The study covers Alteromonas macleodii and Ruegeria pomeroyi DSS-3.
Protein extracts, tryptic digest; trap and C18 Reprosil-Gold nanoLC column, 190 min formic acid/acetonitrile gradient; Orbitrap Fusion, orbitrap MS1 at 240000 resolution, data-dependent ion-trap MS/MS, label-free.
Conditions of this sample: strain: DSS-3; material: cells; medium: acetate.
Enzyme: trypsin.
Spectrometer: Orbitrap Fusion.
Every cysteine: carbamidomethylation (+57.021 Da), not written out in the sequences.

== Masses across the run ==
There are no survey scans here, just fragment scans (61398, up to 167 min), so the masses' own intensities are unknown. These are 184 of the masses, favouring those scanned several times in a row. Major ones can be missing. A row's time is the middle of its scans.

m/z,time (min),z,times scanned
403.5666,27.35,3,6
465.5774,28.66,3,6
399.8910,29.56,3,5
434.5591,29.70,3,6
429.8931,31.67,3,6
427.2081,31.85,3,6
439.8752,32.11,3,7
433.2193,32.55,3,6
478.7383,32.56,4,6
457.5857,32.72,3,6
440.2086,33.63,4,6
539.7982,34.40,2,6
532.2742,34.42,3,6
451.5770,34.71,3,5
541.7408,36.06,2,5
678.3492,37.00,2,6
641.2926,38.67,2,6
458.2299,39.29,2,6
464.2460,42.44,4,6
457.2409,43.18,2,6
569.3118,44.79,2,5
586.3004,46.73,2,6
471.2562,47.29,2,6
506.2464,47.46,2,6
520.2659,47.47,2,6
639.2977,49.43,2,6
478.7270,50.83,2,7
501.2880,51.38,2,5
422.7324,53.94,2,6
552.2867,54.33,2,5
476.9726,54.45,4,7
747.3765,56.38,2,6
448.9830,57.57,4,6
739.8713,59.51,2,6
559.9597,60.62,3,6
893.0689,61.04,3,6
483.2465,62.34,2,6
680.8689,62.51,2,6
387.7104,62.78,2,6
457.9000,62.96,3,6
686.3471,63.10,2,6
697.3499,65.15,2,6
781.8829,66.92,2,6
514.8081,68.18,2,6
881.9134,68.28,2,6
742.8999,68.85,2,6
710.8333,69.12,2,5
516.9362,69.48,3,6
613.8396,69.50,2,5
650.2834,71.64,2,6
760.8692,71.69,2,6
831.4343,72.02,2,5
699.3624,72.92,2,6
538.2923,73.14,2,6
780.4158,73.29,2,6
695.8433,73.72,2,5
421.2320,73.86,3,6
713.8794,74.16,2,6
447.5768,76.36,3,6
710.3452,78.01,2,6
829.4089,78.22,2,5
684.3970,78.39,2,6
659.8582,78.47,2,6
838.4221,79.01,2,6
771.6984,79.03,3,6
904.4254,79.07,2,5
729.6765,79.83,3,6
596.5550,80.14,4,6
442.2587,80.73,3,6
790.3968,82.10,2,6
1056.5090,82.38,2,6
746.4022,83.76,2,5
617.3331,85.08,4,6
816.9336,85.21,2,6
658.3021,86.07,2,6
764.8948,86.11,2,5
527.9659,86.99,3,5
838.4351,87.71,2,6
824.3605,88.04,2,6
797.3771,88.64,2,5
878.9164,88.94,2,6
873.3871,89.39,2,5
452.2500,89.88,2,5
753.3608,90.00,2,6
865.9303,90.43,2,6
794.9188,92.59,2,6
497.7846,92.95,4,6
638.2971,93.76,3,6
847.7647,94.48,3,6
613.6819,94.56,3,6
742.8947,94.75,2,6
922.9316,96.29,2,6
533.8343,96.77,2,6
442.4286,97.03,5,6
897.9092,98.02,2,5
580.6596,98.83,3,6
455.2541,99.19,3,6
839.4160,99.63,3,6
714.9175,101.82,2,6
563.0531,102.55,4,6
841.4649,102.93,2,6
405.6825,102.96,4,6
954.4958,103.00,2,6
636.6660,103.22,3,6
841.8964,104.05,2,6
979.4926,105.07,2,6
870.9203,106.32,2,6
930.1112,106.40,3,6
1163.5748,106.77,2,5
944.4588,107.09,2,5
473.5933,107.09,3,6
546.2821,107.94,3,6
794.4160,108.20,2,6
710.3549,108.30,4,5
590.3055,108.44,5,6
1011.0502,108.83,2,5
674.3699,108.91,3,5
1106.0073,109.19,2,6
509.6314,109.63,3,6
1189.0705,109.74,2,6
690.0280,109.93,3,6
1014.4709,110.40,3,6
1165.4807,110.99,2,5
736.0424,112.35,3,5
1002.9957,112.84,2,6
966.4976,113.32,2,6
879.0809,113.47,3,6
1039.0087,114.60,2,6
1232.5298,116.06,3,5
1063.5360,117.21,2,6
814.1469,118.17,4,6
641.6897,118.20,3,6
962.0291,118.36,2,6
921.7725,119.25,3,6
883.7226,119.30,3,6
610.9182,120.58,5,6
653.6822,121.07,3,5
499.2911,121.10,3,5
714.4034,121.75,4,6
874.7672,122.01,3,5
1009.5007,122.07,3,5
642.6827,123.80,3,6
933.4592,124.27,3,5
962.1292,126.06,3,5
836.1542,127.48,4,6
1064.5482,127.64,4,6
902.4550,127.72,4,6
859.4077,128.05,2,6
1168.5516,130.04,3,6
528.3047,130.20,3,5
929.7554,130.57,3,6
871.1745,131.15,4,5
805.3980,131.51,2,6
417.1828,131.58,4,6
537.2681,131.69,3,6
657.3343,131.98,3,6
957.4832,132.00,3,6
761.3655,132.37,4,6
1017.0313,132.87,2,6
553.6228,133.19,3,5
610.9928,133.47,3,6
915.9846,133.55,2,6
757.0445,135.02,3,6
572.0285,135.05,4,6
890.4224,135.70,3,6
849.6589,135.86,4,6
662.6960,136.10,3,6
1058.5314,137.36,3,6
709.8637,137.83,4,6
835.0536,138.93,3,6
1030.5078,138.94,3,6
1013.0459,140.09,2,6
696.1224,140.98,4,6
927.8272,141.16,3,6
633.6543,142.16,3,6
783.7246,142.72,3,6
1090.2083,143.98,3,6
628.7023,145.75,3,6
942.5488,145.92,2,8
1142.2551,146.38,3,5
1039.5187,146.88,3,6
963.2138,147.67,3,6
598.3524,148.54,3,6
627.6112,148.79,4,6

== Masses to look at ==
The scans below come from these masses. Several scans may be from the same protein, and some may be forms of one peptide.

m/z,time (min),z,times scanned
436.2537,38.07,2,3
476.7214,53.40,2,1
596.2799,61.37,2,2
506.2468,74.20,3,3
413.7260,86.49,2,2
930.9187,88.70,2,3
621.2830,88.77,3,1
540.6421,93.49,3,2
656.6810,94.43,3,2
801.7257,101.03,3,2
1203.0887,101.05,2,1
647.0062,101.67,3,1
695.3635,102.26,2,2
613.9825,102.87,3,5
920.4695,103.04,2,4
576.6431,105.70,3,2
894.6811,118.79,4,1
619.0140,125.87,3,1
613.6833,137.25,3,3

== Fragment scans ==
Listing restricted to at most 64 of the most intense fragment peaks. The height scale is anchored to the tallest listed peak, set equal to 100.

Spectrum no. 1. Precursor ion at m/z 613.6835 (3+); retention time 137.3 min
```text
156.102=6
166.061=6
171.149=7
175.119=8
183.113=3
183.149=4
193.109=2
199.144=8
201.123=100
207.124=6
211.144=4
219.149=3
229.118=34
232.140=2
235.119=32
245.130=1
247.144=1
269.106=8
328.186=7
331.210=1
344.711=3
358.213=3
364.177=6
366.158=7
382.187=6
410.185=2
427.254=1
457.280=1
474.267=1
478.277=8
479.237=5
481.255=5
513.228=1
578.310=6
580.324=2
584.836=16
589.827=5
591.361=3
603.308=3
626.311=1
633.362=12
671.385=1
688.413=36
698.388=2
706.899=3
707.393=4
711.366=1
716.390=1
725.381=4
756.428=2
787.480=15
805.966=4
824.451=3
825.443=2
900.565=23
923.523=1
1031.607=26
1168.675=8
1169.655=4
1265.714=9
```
Peptide call: DIVVFPHMIVPLFVGR (0.99)
Source protein: Lon protease (lon, Q5LQ83)
Assigned peaks:
175.12  y1
232.14  y2
331.21  y3
478.28  y4
591.36  y5
688.41  y6
344.71  y6^2
787.48  y7
900.57  y8
1031.61  y9
1168.68  y10
584.84  y10^2
1265.71  y11
633.36  y11^2
706.90  y12^2
756.43  y13^2
805.97  y14^2
229.12  b2
328.19  b3
427.25  b4
698.39  y12-17^2
201.12  a2
171.15  internal-VV-28
183.15  internal-PL-28
199.14  internal-VV
207.12  internal-PH-28
211.14  internal-PL
219.15  internal-VF-28
235.12  internal-PH
245.13  internal-FP
247.14  internal-VF
269.11  internal-HM
358.21  internal-PLF
366.16  internal-PHM
382.19  internal-FPH
457.28  internal-VPLF
481.26  internal-VFPH
513.23  internal-FPHM
578.31  internal-PHMIV

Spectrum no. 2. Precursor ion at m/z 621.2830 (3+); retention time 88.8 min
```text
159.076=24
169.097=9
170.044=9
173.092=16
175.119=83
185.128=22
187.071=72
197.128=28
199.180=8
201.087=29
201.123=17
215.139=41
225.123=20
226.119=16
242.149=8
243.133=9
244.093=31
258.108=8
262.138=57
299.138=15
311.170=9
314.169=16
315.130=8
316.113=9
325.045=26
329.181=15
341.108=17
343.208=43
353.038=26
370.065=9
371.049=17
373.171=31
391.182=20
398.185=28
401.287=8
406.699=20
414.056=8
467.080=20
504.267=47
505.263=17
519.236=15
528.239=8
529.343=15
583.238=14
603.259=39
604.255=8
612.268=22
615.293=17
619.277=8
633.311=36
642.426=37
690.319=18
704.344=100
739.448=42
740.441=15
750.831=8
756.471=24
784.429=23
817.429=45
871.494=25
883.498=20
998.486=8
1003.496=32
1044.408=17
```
Peptide call: ELGDGEEGAGEIAELEDK isolated at M+1 (0.90)
Source protein: Lon protease (lon, Q5LQ83)
Assigned peaks:
262.14  y2
391.18  y3
504.27  y4
633.31  y5
704.34  y6
817.43  y7
1003.50  y9
243.13  b2
1044.41  b11
373.17  y3-18
615.29  y5-18
225.12  b2-18
583.24  b6-18
215.14  a2
258.11  internal-EGA
314.17  internal-EIA
315.13  internal-EGAG
316.11  internal-GEE

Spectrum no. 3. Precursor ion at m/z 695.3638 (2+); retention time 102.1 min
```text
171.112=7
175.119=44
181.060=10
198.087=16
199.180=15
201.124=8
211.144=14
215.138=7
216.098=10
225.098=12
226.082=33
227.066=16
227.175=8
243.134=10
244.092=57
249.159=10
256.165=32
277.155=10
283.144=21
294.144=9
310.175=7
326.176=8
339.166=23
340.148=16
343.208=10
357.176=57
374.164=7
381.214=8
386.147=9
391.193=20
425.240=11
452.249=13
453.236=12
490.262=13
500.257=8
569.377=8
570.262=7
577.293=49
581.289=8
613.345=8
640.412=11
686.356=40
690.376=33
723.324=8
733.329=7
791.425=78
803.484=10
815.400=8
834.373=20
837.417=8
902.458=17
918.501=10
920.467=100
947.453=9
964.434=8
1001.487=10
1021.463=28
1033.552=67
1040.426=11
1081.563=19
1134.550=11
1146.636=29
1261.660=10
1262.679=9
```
Peptide call: QDLLETLSVSER (0.99)
Source protein: Lon protease (lon, Q5LQ83)
Assigned peaks:
175.12  y1
391.19  y3
490.26  y4
577.29  y5
690.38  y6
791.43  y7
920.47  y8
1033.55  y9
1146.64  y10
1261.66  y11
244.09  b2
357.18  b3
374.16  y3-17
902.46  y8-18
226.08  b2-18
227.07  b2-17
339.17  b3-18
340.15  b3-17
452.25  b4-18
453.24  b4-17
581.29  b5-18
216.10  a2
686.36  precursor-18^2
199.18  internal-LL-28
201.12  internal-LS
215.14  internal-TL
227.18  internal-LL
243.13  internal-LE
Further peaks fit a co-eluting peptide: SHPCQIMADVLTYEEHR (3+, m/z 695.99): b2 225.10, y4 570.26, b6 723.32, y5 733.33, y6 834.37, y7 947.45, b9 1040.43

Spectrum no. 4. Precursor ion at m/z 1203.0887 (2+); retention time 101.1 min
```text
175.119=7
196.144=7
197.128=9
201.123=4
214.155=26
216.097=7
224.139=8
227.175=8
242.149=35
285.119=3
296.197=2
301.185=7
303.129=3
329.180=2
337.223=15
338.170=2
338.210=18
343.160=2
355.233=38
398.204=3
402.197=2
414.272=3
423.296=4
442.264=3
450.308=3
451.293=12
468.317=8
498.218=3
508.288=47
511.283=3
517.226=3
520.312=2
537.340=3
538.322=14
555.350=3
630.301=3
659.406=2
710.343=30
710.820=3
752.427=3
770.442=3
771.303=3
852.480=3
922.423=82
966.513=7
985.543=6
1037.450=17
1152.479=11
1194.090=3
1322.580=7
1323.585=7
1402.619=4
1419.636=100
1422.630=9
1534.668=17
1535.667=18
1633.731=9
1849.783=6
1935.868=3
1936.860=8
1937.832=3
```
Peptide call: QILLSSQVDPGIDDPDSDGIYR isolated at M+2 (0.99)
Source protein: Lon protease (lon, Q5LQ83)
Assigned peaks:
175.12  y1
508.29  y4
710.34  y6
922.42  y8
1037.45  y9
1152.48  y10
1322.58  y12
1419.64  y13
1534.67  y14
1633.73  y15
1935.87  y18
242.15  b2
355.23  b3
468.32  b4
555.35  b5
770.44  b7
1402.62  y13-17
224.14  b2-18
337.22  b3-18
338.21  b3-17
450.31  b4-18
451.29  b4-17
537.34  b5-18
538.32  b5-17
752.43  b7-18
852.48  b8-17
214.16  a2
201.12  internal-LS
216.10  internal-SQ
227.18  internal-IL
285.12  internal-SSQ-18
303.13  internal-SSQ
343.16  internal-QVD
402.20  internal-SSQV
498.22  internal-PGIDD
1323.59  y12 isotope
1535.67  y14 isotope
1936.86  y18 isotope

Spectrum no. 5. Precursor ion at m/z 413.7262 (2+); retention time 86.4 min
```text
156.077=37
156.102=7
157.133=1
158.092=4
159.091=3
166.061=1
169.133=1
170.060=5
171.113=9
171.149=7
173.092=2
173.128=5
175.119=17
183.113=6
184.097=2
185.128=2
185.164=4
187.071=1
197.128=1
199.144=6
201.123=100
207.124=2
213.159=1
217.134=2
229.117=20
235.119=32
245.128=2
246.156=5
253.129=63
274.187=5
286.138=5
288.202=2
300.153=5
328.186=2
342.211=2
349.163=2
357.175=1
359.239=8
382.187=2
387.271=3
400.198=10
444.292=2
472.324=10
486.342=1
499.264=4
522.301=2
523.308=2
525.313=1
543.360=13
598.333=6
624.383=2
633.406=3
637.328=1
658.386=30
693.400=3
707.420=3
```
Relative to scan 1, the neutral mass is about 1012.59 Da lighter. The peaks in common include that scan's b2 and b3. Moved by the same mass: that scan's y11 to 253.13 (y2 here).
Peptide call: DIVVFPH (0.95)
Source protein: Lon protease (lon, Q5LQ83)
Assigned peaks:
156.08  y1
253.13  y2
400.20  y3
499.26  y4
598.33  y5
229.12  b2
328.19  b3
235.12  y2-18
382.19  y3-18
201.12  a2
171.15  internal-VV-28
185.16  internal-IV-28
199.14  internal-VV
213.16  internal-IV
217.13  internal-FP-28
245.13  internal-FP

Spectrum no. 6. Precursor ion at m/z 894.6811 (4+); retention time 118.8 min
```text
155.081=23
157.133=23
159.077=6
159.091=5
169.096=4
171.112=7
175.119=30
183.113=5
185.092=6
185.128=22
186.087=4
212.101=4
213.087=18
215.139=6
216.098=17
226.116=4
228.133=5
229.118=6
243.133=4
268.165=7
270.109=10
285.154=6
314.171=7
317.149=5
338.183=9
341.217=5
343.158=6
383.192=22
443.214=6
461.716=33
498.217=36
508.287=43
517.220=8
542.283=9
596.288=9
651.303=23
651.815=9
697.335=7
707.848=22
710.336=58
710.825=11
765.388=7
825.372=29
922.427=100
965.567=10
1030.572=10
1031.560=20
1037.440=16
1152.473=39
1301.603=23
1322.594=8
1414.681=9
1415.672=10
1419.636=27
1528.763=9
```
Peptide call: ALEEVMQEDKQILLSSQVDPGIDDPDSDGIYR (0.99)
Source protein: Lon protease (lon, Q5LQ83)
Assigned peaks:
175.12  y1
338.18  y2
508.29  y4
825.37  y7
922.43  y8
461.72  y8^2
1152.47  y10
1322.59  y12
1419.64  y13
185.13  b2
314.17  b3
443.21  b4
542.28  b5
1301.60  b11
651.30  b11^2
1414.68  b12
707.85  b12^2
157.13  a2
155.08  internal-PG
171.11  internal-GI
185.09  internal-DP-28
213.09  internal-DP
215.14  internal-LE-28
216.10  internal-SQ
228.13  internal-QV
229.12  internal-EV
243.13  internal-LE
268.17  internal-PGI
270.11  internal-DPG
343.16  internal-QVD
383.19  internal-DPGI
498.22  internal-PGIDD

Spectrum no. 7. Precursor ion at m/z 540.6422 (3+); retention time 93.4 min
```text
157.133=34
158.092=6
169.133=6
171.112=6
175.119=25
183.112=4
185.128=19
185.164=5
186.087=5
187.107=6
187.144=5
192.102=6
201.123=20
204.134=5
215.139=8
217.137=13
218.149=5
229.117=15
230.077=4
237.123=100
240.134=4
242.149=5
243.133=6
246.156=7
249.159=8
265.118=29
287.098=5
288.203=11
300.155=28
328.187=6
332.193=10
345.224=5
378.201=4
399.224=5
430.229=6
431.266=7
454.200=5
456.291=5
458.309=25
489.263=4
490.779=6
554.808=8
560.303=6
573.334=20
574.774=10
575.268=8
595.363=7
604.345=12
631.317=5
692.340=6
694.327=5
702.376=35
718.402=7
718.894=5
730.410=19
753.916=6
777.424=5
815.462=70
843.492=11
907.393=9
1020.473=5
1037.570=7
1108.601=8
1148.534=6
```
Peptide call: LADLVAGHLGIEVGQK (0.99)
Source protein: Lon protease (lon, Q5LQ83)
Assigned peaks:
332.19  y3
560.30  y5
730.41  y7
843.49  y8
490.78  y9^2
1037.57  y10
1108.60  y11
554.81  y11^2
604.35  y12^2
718.40  y14^2
753.92  y15^2
185.13  b2
300.16  b3
777.42  b8
157.13  a2
328.19  internal-DLV
399.22  internal-ADLV

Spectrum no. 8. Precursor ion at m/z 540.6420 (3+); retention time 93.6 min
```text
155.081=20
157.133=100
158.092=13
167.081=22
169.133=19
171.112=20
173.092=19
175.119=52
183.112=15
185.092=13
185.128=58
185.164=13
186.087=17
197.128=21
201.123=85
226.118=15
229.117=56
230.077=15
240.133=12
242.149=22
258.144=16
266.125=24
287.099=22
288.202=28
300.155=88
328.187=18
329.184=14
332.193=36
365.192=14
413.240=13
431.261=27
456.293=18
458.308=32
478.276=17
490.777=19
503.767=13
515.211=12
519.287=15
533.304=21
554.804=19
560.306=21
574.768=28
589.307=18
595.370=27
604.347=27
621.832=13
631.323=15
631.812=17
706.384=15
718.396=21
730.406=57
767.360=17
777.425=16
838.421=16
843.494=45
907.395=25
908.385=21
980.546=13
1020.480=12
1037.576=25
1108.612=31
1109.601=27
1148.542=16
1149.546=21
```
Same precursor as scan 7 and at about the same time. Recurring here: scan 7's y7, y8, y9^2, y10, y11, y11^2, y12^2 and y14^2.
Peptide call: LADLVAGHLGIEVGQK (0.99)
Source protein: Lon protease (lon, Q5LQ83)
Assigned peaks:
332.19  y3
431.26  y4
560.31  y5
730.41  y7
843.49  y8
980.55  y9
490.78  y9^2
1037.58  y10
519.29  y10^2
1108.61  y11
554.80  y11^2
604.35  y12^2
718.40  y14^2
185.13  b2
300.16  b3
413.24  b4
777.43  b8
258.14  y2-17
328.19  y6-18^2
157.13  a2
158.09  internal-GQ-28
171.11  internal-VA
186.09  internal-GQ
201.12  internal-DL-28
229.12  internal-DL
266.13  internal-AGH
365.19  internal-VAGH

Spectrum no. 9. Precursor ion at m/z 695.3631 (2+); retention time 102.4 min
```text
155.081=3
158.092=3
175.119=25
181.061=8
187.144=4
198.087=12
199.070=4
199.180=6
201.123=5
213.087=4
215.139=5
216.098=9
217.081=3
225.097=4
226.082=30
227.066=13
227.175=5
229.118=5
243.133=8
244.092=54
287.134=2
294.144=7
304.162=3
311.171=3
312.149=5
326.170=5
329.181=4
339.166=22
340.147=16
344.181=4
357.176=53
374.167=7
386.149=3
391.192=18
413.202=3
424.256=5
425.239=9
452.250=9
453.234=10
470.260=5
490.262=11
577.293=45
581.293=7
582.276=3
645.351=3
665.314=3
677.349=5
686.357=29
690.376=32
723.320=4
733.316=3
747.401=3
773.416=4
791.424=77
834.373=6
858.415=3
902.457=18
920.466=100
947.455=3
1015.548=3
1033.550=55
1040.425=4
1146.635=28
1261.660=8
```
The same precursor as scan 3 and at about the same time. The peaks in common include that scan's y4, y5, y6, y7, y8, y9, y10 and y11.
Peptide call: QDLLETLSVSER (0.99)
Source protein: Lon protease (lon, Q5LQ83)
Assigned peaks:
175.12  y1
304.16  y2
391.19  y3
490.26  y4
577.29  y5
690.38  y6
791.42  y7
920.47  y8
1033.55  y9
1146.64  y10
1261.66  y11
244.09  b2
357.18  b3
470.26  b4
158.09  y1-17
287.13  y2-17
374.17  y3-17
773.42  y7-18
902.46  y8-18
1015.55  y9-18
226.08  b2-18
227.07  b2-17
339.17  b3-18
340.15  b3-17
452.25  b4-18
453.23  b4-17
581.29  b5-18
582.28  b5-17
216.10  a2
329.18  a3
686.36  precursor-18^2
187.14  internal-TL-28
199.07  internal-SE-18
199.18  internal-LL-28
201.12  internal-LS
215.14  internal-TL
217.08  internal-SE
227.18  internal-LL
229.12  internal-DL
243.13  internal-LE
326.17  internal-LET-18
344.18  internal-LET
Further peaks fit a co-eluting peptide: SHPCQIMADVLTYEEHR (3+, m/z 695.99): b2 225.10, b6 723.32, y6 834.37, y7 947.46, b9 1040.43

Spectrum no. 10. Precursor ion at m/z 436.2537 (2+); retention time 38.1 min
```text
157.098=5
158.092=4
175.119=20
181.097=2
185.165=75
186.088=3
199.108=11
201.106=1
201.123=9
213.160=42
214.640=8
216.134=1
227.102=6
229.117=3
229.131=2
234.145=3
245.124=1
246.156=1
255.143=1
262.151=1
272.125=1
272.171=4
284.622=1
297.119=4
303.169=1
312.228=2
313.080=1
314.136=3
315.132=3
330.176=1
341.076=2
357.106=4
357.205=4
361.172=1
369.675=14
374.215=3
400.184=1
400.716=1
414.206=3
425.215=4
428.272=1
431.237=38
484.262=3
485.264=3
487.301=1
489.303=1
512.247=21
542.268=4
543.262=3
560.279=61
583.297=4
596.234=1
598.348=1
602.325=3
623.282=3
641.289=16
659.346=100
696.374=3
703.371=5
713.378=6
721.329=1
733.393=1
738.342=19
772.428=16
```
Peptide call: VLVEGQAR (0.99)
Source protein: Lon protease (lon, Q5LQ83)
Assigned peaks:
175.12  y1
246.16  y2
374.22  y3
431.24  y4
560.28  y5
659.35  y6
330.18  y6^2
772.43  y7
213.16  b2
312.23  b3
158.09  y1-17
229.13  y2-17
414.21  y4-17
542.27  y5-18
185.17  a2
186.09  internal-GQ
201.12  internal-VE-28
229.12  internal-VE
297.12  internal-EGQ-18
315.13  internal-EGQ
Further peaks fit a co-eluting peptide: MPESYSR (2+, m/z 435.19): y2 262.15, y3 425.22, y4 512.25, y5 641.29, y6 738.34

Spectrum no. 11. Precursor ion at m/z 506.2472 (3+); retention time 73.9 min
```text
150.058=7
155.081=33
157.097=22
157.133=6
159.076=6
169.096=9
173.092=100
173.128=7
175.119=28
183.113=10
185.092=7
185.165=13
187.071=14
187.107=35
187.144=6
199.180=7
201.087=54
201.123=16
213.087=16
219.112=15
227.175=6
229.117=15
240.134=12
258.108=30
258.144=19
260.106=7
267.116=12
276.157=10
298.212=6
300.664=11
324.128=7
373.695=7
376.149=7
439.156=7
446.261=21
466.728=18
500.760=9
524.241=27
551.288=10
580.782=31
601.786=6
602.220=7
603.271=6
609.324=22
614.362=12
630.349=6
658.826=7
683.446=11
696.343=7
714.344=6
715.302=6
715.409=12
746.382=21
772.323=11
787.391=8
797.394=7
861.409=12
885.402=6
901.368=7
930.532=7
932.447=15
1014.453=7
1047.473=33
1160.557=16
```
Peptide call: AEGVLDADHYGLEK (0.99)
Source protein: Lon protease (lon, Q5LQ83)
Assigned peaks:
276.16  y2
446.26  y4
609.32  y5
746.38  y6
373.70  y6^2
861.41  y7
932.45  y8
466.73  y8^2
1047.47  y9
524.24  y9^2
1160.56  y10
580.78  y10^2
658.83  y12^2
201.09  b2
258.11  b3
258.14  y2-18
714.34  y13-18^2
173.09  a2
157.10  internal-GV
159.08  internal-EG-28
187.07  internal-EG
201.12  internal-LD-28
229.12  internal-LD
324.13  internal-ADH
439.16  internal-DADH

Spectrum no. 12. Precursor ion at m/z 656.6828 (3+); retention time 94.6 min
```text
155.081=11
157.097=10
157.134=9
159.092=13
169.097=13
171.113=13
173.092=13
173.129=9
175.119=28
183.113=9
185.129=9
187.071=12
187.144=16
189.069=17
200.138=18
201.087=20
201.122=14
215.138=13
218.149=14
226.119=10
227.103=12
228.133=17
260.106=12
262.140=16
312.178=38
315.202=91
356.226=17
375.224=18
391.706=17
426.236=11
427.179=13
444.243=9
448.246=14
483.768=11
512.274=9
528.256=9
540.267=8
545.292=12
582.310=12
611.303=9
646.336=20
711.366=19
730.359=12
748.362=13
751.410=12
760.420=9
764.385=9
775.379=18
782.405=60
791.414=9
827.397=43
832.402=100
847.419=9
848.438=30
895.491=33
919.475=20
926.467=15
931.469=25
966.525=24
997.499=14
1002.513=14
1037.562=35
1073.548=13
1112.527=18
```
Peptide call: KNIPEEALAAVGETTEPAK (0.99)
Source protein: Lon protease (lon, Q5LQ83)
Assigned peaks:
218.15  y2
315.20  y3
444.24  y4
545.29  y5
646.34  y6
775.38  y7
832.40  y8
931.47  y9
1002.51  y10
1073.55  y11
356.23  b3
711.37  b6
782.41  b7
391.71  b7^2
895.49  b8
448.25  b8^2
966.53  b9
483.77  b9^2
1037.56  b10
200.14  y2-18
201.12  y2-17
426.24  y4-18
226.12  b2-17
764.39  b7-18
157.10  internal-VG
157.13  internal-AL-28
169.10  internal-PA
171.11  internal-AV
173.09  internal-EA-28
185.13  internal-AL
187.07  internal-GE
201.09  internal-EA
227.10  internal-PE
228.13  internal-NI
427.18  internal-PEEA
540.27  internal-PEEAL
611.30  internal-PEEALA
Further peaks fit a co-eluting peptide: MGATSALNLDAVGLETDHR (3+, m/z 657.66): y1 175.12, b2 189.07, b3 260.11, y2 312.18, y7 827.40, y8 926.47, y9 997.50, y10 1112.53

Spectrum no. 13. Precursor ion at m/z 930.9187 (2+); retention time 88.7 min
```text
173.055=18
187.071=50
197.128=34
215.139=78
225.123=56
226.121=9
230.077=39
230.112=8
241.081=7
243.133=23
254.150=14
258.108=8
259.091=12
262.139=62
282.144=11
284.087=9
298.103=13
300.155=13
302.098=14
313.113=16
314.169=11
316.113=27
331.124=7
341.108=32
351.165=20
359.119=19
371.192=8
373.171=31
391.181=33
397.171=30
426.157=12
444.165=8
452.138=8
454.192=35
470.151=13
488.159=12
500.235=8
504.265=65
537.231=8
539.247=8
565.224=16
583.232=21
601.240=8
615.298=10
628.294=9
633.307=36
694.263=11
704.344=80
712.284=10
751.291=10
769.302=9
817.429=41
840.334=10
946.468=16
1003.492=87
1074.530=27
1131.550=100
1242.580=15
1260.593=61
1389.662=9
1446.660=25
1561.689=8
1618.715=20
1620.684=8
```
Peptide call: ELGDGEEGAGEIAELEDK (0.99)
Source protein: Lon protease (lon, Q5LQ83)
Assigned peaks:
262.14  y2
391.18  y3
504.27  y4
633.31  y5
704.34  y6
817.43  y7
946.47  y8
1003.49  y9
1074.53  y10
1131.55  y11
1260.59  y12
1446.66  y14
1561.69  y15
1618.72  y16
243.13  b2
300.16  b3
601.24  b6
373.17  y3-18
615.30  y5-18
1242.58  y12-18
225.12  b2-18
282.14  b3-18
397.17  b4-18
454.19  b5-18
583.23  b6-18
712.28  b7-18
769.30  b8-18
840.33  b9-18
215.14  a2
173.06  internal-GD
187.07  internal-GE
230.08  internal-GDG
241.08  internal-EE-18
258.11  internal-EGA
259.09  internal-EE
284.09  internal-DGE-18
298.10  internal-GEE-18
302.10  internal-DGE
314.17  internal-EIA
316.11  internal-GEE
359.12  internal-GDGE
371.19  internal-AGEI

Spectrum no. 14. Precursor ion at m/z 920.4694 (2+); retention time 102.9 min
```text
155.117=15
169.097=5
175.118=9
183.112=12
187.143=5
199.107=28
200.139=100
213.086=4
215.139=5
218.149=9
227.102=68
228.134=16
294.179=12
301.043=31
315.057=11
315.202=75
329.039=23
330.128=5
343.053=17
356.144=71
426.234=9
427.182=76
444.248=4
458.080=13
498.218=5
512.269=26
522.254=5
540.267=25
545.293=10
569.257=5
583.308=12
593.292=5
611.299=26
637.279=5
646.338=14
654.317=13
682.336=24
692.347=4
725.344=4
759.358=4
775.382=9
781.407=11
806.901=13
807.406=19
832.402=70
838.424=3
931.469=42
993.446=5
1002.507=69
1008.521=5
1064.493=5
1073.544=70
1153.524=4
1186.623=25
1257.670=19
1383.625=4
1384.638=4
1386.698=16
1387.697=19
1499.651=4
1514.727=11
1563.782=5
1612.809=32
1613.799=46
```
Relative to scan 12, the neutral mass is about 128.10 Da lighter. The peaks in common include scan 12's y4, y5, y6, y7, y8, y9, y10 and y11. Shifted by that mass: scan 12's b7 to 654.32 (b6 here), b9 to 838.42 (b8 here).
Peptide call: NIPEEALAAVGETTEPAK (0.99)
Source protein: Lon protease (lon, Q5LQ83)
Assigned peaks:
218.15  y2
315.20  y3
444.25  y4
545.29  y5
646.34  y6
775.38  y7
832.40  y8
931.47  y9
1002.51  y10
1073.54  y11
1186.62  y12
1257.67  y13
1386.70  y14
1612.81  y16
806.90  y16^2
228.13  b2
654.32  b6
838.42  b8
1008.52  b10
426.23  y4-18
637.28  b6-17
200.14  a2
169.10  internal-PA
199.11  internal-PE-28
227.10  internal-PE
330.13  internal-EEA
356.14  internal-PEE
427.18  internal-PEEA
540.27  internal-PEEAL
611.30  internal-PEEALA
807.41  y16^2 isotope
1387.70  y14 isotope
1613.80  y16 isotope

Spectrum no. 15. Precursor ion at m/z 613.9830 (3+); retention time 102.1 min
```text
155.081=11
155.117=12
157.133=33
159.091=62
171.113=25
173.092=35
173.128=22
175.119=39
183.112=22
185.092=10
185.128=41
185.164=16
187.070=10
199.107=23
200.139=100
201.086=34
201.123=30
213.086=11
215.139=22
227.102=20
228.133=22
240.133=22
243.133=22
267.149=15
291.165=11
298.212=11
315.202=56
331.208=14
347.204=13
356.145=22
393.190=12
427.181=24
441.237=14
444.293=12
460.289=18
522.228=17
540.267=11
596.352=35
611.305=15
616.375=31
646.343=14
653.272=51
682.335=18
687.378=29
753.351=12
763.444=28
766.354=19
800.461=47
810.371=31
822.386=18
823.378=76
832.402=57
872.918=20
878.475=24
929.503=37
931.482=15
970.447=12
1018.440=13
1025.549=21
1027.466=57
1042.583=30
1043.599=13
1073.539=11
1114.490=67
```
Same neutral mass as scan 14, at another charge. Recurring here: scan 14's b2, y3, y6, y8, y9 and y11.
Peptide call: NIPEEALAAVGETTEPAK (0.90)
Source protein: Lon protease (lon, Q5LQ83)
Assigned peaks:
315.20  y3
646.34  y6
832.40  y8
931.48  y9
1073.54  y11
228.13  b2
201.12  y2-17
200.14  a2
Further peaks fit a co-eluting peptide: LALELNEIGVR (2+, m/z 613.86): y1 175.12, b2 185.13, b3 298.21, y3 331.21, y4 444.29, y6 687.38, y7 800.46, y8 929.50, y9 1042.58

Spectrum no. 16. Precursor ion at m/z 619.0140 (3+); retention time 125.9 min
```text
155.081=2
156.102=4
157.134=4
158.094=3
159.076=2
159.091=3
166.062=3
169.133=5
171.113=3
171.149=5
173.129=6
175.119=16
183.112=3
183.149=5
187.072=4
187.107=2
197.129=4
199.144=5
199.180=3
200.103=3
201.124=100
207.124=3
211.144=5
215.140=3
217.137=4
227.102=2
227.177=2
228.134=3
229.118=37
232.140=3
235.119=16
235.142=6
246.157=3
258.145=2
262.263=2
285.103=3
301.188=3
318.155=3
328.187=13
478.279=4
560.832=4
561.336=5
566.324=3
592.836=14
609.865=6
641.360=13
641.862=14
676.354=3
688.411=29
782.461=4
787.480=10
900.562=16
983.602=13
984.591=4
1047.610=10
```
Compared with scan 1, the neutral mass is about 15.99 Da heavier. The peaks in common include scan 1's b2, b3, y1, y2, y4, y6, y7 and y8. Moved by the same mass, divided by the ion's charge: that scan's y9 to 1047.61, y10^2 to 592.84, y11^2 to 641.36.
Peptide call: DIVVFPHM(+15.99)IVPLFVGR (0.99)
Source protein: Lon protease (lon, Q5LQ83)
Assigned peaks:
175.12  y1
232.14  y2
478.28  y4
688.41  y6
787.48  y7
900.56  y8
1047.61  y9
592.84  y10^2
641.36  y11^2
229.12  b2
328.19  b3
158.09  y1-17
983.60  y9-64
560.83  y10-64^2
201.12  a2
169.13  internal-VP-28
171.15  internal-VV-28
183.15  internal-PL-28
197.13  internal-VP
199.14  internal-VV
207.12  internal-PH-28
211.14  internal-PL
235.12  internal-PH
285.10  internal-HM(+15.99)
561.34  y10-64^2 isotope
641.86  y11^2 isotope

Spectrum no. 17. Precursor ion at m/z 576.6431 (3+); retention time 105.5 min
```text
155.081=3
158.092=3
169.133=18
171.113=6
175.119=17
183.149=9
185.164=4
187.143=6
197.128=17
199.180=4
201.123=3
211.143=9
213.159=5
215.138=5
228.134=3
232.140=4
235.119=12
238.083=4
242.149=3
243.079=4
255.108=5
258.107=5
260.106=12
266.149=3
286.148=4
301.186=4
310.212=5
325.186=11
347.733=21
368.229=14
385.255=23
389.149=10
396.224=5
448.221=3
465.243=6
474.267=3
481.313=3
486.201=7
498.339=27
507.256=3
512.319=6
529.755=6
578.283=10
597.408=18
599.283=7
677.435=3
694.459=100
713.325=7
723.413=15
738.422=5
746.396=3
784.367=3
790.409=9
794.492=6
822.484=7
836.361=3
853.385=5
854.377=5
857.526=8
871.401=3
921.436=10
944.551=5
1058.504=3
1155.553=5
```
Peptide call: MQEPLNASYPVLPLR (0.99)
Source protein: Lon protease (lon, Q5LQ83)
Assigned peaks:
175.12  y1
385.26  y3
498.34  y4
597.41  y5
694.46  y6
347.73  y6^2
857.53  y7
944.55  y8
260.11  b2
389.15  b3
486.20  b4
599.28  b5
713.33  b6
784.37  b7
871.40  b8
158.09  y1-17
368.23  y3-17
481.31  y4-17
677.44  y6-17
243.08  b2-17
853.39  b8-18
854.38  b8-17
169.13  internal-PV-28
183.15  internal-PL-28
185.16  internal-VL-28
197.13  internal-PV
211.14  internal-PL
213.16  internal-VL
228.13  internal-LN
258.11  internal-QE
310.21  internal-PVL
325.19  internal-PLN
396.22  internal-PLNA
Further peaks fit a co-eluting peptide: LRELPNVVLLPHMGSATLEGR (4+, m/z 576.33): y2 232.14, y4 474.27, b4 512.32, b6 723.41, y8 790.41, b7 822.48, y10 1058.50, y11 1155.55

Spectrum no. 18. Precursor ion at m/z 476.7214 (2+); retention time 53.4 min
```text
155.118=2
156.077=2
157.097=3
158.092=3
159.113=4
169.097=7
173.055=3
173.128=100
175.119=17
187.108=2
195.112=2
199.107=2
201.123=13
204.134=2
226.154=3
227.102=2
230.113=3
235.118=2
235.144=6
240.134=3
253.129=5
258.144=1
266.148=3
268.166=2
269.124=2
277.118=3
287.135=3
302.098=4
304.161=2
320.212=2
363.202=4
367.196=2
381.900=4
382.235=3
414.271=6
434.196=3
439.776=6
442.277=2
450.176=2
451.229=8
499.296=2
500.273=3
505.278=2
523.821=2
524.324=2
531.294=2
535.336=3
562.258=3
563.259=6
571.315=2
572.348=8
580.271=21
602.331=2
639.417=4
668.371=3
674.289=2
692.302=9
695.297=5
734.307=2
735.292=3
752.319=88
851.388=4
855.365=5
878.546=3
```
Peptide call: TVGDEFER (0.99)
Source protein: Lon protease (lon, Q5LQ83)
Assigned peaks:
175.12  y1
304.16  y2
451.23  y3
580.27  y4
695.30  y5
752.32  y6
851.39  y7
201.12  b2
258.14  b3
158.09  y1-17
287.14  y2-17
562.26  y4-18
734.31  y6-18
735.29  y6-17
240.13  b3-18
173.13  a2
157.10  internal-VG
173.06  internal-GD
277.12  internal-EF
302.10  internal-GDE
Further peaks fit a co-eluting peptide: VYELCDR (2+, m/z 477.72): y3 450.18, y4 563.26, y5 692.30, y6 855.37

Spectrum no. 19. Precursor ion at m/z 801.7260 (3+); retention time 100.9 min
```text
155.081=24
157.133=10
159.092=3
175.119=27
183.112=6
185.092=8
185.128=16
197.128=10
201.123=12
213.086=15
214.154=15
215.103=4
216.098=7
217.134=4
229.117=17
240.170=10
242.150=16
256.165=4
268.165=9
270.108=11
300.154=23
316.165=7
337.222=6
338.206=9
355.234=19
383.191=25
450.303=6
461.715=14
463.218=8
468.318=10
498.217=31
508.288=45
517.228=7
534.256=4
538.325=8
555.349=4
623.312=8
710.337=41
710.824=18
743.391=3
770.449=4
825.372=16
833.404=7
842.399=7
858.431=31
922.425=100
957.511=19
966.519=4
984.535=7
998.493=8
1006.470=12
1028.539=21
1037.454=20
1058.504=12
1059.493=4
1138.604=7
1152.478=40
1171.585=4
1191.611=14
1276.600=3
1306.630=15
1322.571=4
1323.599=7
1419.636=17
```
Against scan 6, the neutral mass is about 1172.54 Da lighter. Recurring here: that scan's y1, y4, y7, y8, y8^2, y10 and y13. Shifted by that mass: scan 6's b12 to 242.15 (b2 here).
Peptide call: QILLSSQVDPGIDDPDSDGIYR (0.99)
Source protein: Lon protease (lon, Q5LQ83)
Assigned peaks:
175.12  y1
508.29  y4
623.31  y5
825.37  y7
922.43  y8
461.72  y8^2
1037.45  y9
1152.48  y10
1419.64  y13
242.15  b2
355.23  b3
468.32  b4
555.35  b5
984.54  b9
1138.60  b11
337.22  b3-18
338.21  b3-17
450.30  b4-18
538.33  b5-17
966.52  b9-18
214.15  a2
155.08  internal-PG
183.11  internal-LS-18
185.09  internal-DP-28
201.12  internal-LS
213.09  internal-DP
215.10  internal-VD
216.10  internal-SQ
229.12  internal-ID
268.17  internal-PGI
270.11  internal-DPG
383.19  internal-DPGI
498.22  internal-PGIDD

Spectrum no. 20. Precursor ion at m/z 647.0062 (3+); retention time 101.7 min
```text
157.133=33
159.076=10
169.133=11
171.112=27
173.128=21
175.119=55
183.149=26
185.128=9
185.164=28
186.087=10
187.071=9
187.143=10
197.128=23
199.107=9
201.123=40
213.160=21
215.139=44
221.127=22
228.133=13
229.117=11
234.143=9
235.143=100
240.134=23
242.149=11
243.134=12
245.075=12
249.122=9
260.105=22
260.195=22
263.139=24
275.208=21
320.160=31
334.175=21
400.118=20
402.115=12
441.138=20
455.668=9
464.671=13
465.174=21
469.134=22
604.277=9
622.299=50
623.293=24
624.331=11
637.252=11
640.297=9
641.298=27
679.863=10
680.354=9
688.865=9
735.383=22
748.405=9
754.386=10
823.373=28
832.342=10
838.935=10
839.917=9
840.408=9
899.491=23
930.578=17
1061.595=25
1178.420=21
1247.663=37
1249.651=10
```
Peptide call: VYGLMQGEMSVLQVEKK (0.90)
Source protein: Lon protease (lon, Q5LQ83)
Assigned peaks:
275.21  y2
1061.60  y9
1247.66  y11
624.33  y11^2
838.94  y15^2
263.14  b2
320.16  b3
235.14  a2
334.18  internal-YGL

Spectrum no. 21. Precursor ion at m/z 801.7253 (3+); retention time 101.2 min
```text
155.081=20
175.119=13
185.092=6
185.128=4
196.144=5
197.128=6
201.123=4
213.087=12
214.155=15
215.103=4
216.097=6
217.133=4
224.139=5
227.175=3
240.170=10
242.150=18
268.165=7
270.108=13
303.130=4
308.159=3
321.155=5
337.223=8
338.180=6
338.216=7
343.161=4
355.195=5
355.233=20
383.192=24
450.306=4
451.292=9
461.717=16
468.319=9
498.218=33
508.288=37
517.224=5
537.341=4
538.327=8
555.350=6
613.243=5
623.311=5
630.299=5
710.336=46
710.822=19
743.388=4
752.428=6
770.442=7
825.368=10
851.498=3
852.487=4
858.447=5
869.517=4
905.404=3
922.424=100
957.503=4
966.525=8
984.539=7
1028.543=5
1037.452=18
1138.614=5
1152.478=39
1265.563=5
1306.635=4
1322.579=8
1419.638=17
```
The same precursor as scan 19 and at about the same time. Recurring here: scan 19's y4, y5, y7, y8, y8^2, y9, y10 and y13.
Peptide call: QILLSSQVDPGIDDPDSDGIYR (0.99)
Source protein: Lon protease (lon, Q5LQ83)
Assigned peaks:
175.12  y1
338.18  y2
508.29  y4
623.31  y5
825.37  y7
922.42  y8
461.72  y8^2
1037.45  y9
1152.48  y10
1265.56  y11
1322.58  y12
1419.64  y13
242.15  b2
355.23  b3
468.32  b4
555.35  b5
770.44  b7
984.54  b9
1138.61  b11
321.16  y2-17
905.40  y8-17
224.14  b2-18
337.22  b3-18
450.31  b4-18
451.29  b4-17
537.34  b5-18
538.33  b5-17
752.43  b7-18
851.50  b8-18
852.49  b8-17
966.53  b9-18
214.16  a2
155.08  internal-PG
185.09  internal-DP-28
201.12  internal-LS
213.09  internal-DP
215.10  internal-VD
216.10  internal-SQ
227.18  internal-IL
268.17  internal-PGI
270.11  internal-DPG
303.13  internal-SSQ
343.16  internal-QVD
383.19  internal-DPGI
498.22  internal-PGIDD

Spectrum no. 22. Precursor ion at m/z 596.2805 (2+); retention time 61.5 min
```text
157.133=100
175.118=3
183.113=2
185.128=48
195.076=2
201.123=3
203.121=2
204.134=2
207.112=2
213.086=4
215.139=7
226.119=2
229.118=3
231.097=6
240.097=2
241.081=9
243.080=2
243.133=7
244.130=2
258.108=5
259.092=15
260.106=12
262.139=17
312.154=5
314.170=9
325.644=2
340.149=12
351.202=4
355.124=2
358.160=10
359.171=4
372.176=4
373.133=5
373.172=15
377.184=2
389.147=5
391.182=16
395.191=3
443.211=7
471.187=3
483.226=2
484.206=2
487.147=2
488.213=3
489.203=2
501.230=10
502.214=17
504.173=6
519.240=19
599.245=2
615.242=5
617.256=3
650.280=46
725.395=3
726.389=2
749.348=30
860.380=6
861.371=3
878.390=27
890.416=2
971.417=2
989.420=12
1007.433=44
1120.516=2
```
Against scan 6, this peptide measures about 2384.15 Da lighter. The peaks in common include scan 6's b2, b3 and b4.
Peptide call: ALEEVMQEDK (0.99)
Source protein: Lon protease (lon, Q5LQ83)
Assigned peaks:
262.14  y2
391.18  y3
519.24  y4
650.28  y5
325.64  y5^2
749.35  y6
878.39  y7
1007.43  y8
1120.52  y9
185.13  b2
314.17  b3
443.21  b4
244.13  y2-18
373.17  y3-18
501.23  y4-18
502.21  y4-17
860.38  y7-18
861.37  y7-17
989.42  y8-18
157.13  a2
201.12  internal-EV-28
215.14  internal-LE-28
229.12  internal-EV
231.10  internal-EE-28
240.10  internal-QE-18
241.08  internal-EE-18
243.13  internal-LE
258.11  internal-QE
259.09  internal-EE
260.11  internal-MQ
340.15  internal-EEV-18
355.12  internal-QED-18
358.16  internal-EEV
359.17  internal-VMQ
372.18  internal-LEE
373.13  internal-QED
389.15  internal-MQE
488.21  internal-EVMQ
489.20  internal-EEVM
504.17  internal-MQED

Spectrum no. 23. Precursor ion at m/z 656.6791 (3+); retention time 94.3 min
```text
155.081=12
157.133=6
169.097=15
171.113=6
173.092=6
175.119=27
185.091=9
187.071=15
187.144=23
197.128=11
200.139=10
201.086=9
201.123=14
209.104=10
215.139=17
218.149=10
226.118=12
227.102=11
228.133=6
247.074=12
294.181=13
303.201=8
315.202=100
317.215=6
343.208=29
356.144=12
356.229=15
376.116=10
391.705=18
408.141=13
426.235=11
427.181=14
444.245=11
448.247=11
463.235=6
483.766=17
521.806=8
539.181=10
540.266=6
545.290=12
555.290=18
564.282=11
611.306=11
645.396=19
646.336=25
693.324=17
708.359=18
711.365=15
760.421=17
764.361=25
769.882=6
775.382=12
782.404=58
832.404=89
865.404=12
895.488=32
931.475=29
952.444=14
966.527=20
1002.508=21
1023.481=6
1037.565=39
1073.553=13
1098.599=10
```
The same precursor as scan 12 and at about the same time. The peaks in common include that scan's y4, y5, y6, y7, y8, y9, y10 and y11.
Peptide call: KNIPEEALAAVGETTEPAK (0.99)
Source protein: Lon protease (lon, Q5LQ83)
Assigned peaks:
218.15  y2
315.20  y3
444.25  y4
545.29  y5
646.34  y6
775.38  y7
832.40  y8
931.48  y9
1002.51  y10
1073.55  y11
356.23  b3
711.37  b6
782.40  b7
391.71  b7^2
895.49  b8
448.25  b8^2
966.53  b9
483.77  b9^2
1037.57  b10
200.14  y2-18
201.12  y2-17
426.24  y4-18
226.12  b2-17
169.10  internal-PA
171.11  internal-AV
173.09  internal-EA-28
187.07  internal-GE
201.09  internal-EA
227.10  internal-PE
228.13  internal-NI
356.14  internal-PEE
427.18  internal-PEEA
540.27  internal-PEEAL
611.31  internal-PEEALA

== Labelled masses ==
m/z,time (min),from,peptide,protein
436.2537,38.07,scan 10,VLVEGQAR,lon
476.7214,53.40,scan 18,TVGDEFER,lon
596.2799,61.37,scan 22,ALEEVMQEDK,lon
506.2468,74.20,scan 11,AEGVLDADHYGLEK,lon
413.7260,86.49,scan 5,DIVVFPH,lon
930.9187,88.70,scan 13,ELGDGEEGAGEIAELEDK,lon
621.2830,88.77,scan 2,ELGDGEEGAGEIAELEDK isolated at M+1,lon
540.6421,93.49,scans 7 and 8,LADLVAGHLGIEVGQK,lon
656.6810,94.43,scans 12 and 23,KNIPEEALAAVGETTEPAK,lon
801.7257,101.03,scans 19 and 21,QILLSSQVDPGIDDPDSDGIYR,lon
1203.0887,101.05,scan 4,QILLSSQVDPGIDDPDSDGIYR isolated at M+2,lon
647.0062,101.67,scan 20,VYGLMQGEMSVLQVEKK,lon
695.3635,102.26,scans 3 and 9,QDLLETLSVSER,lon
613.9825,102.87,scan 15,NIPEEALAAVGETTEPAK,lon
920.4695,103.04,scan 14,NIPEEALAAVGETTEPAK,lon
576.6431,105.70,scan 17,MQEPLNASYPVLPLR,lon
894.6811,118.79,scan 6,ALEEVMQEDKQILLSSQVDPGIDDPDSDGIYR,lon
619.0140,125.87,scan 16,DIVVFPHM(+15.99)IVPLFVGR,lon
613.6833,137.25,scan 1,DIVVFPHMIVPLFVGR,lon

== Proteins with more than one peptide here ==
- Scans 1, 2, 3, 4, 5, 6, 7, 8, 9, 10, 11, 12, 13, 14, 15, 16, 17, 18, 19, 20, 21, 22 and 23: 15 peptides of Lon protease (lon, Q5LQ83). These scans cover residues 1-31, 37-68, 88-95, 131-138, 144-190, 194-210, 238-255 and 314-327 of its 803 residues.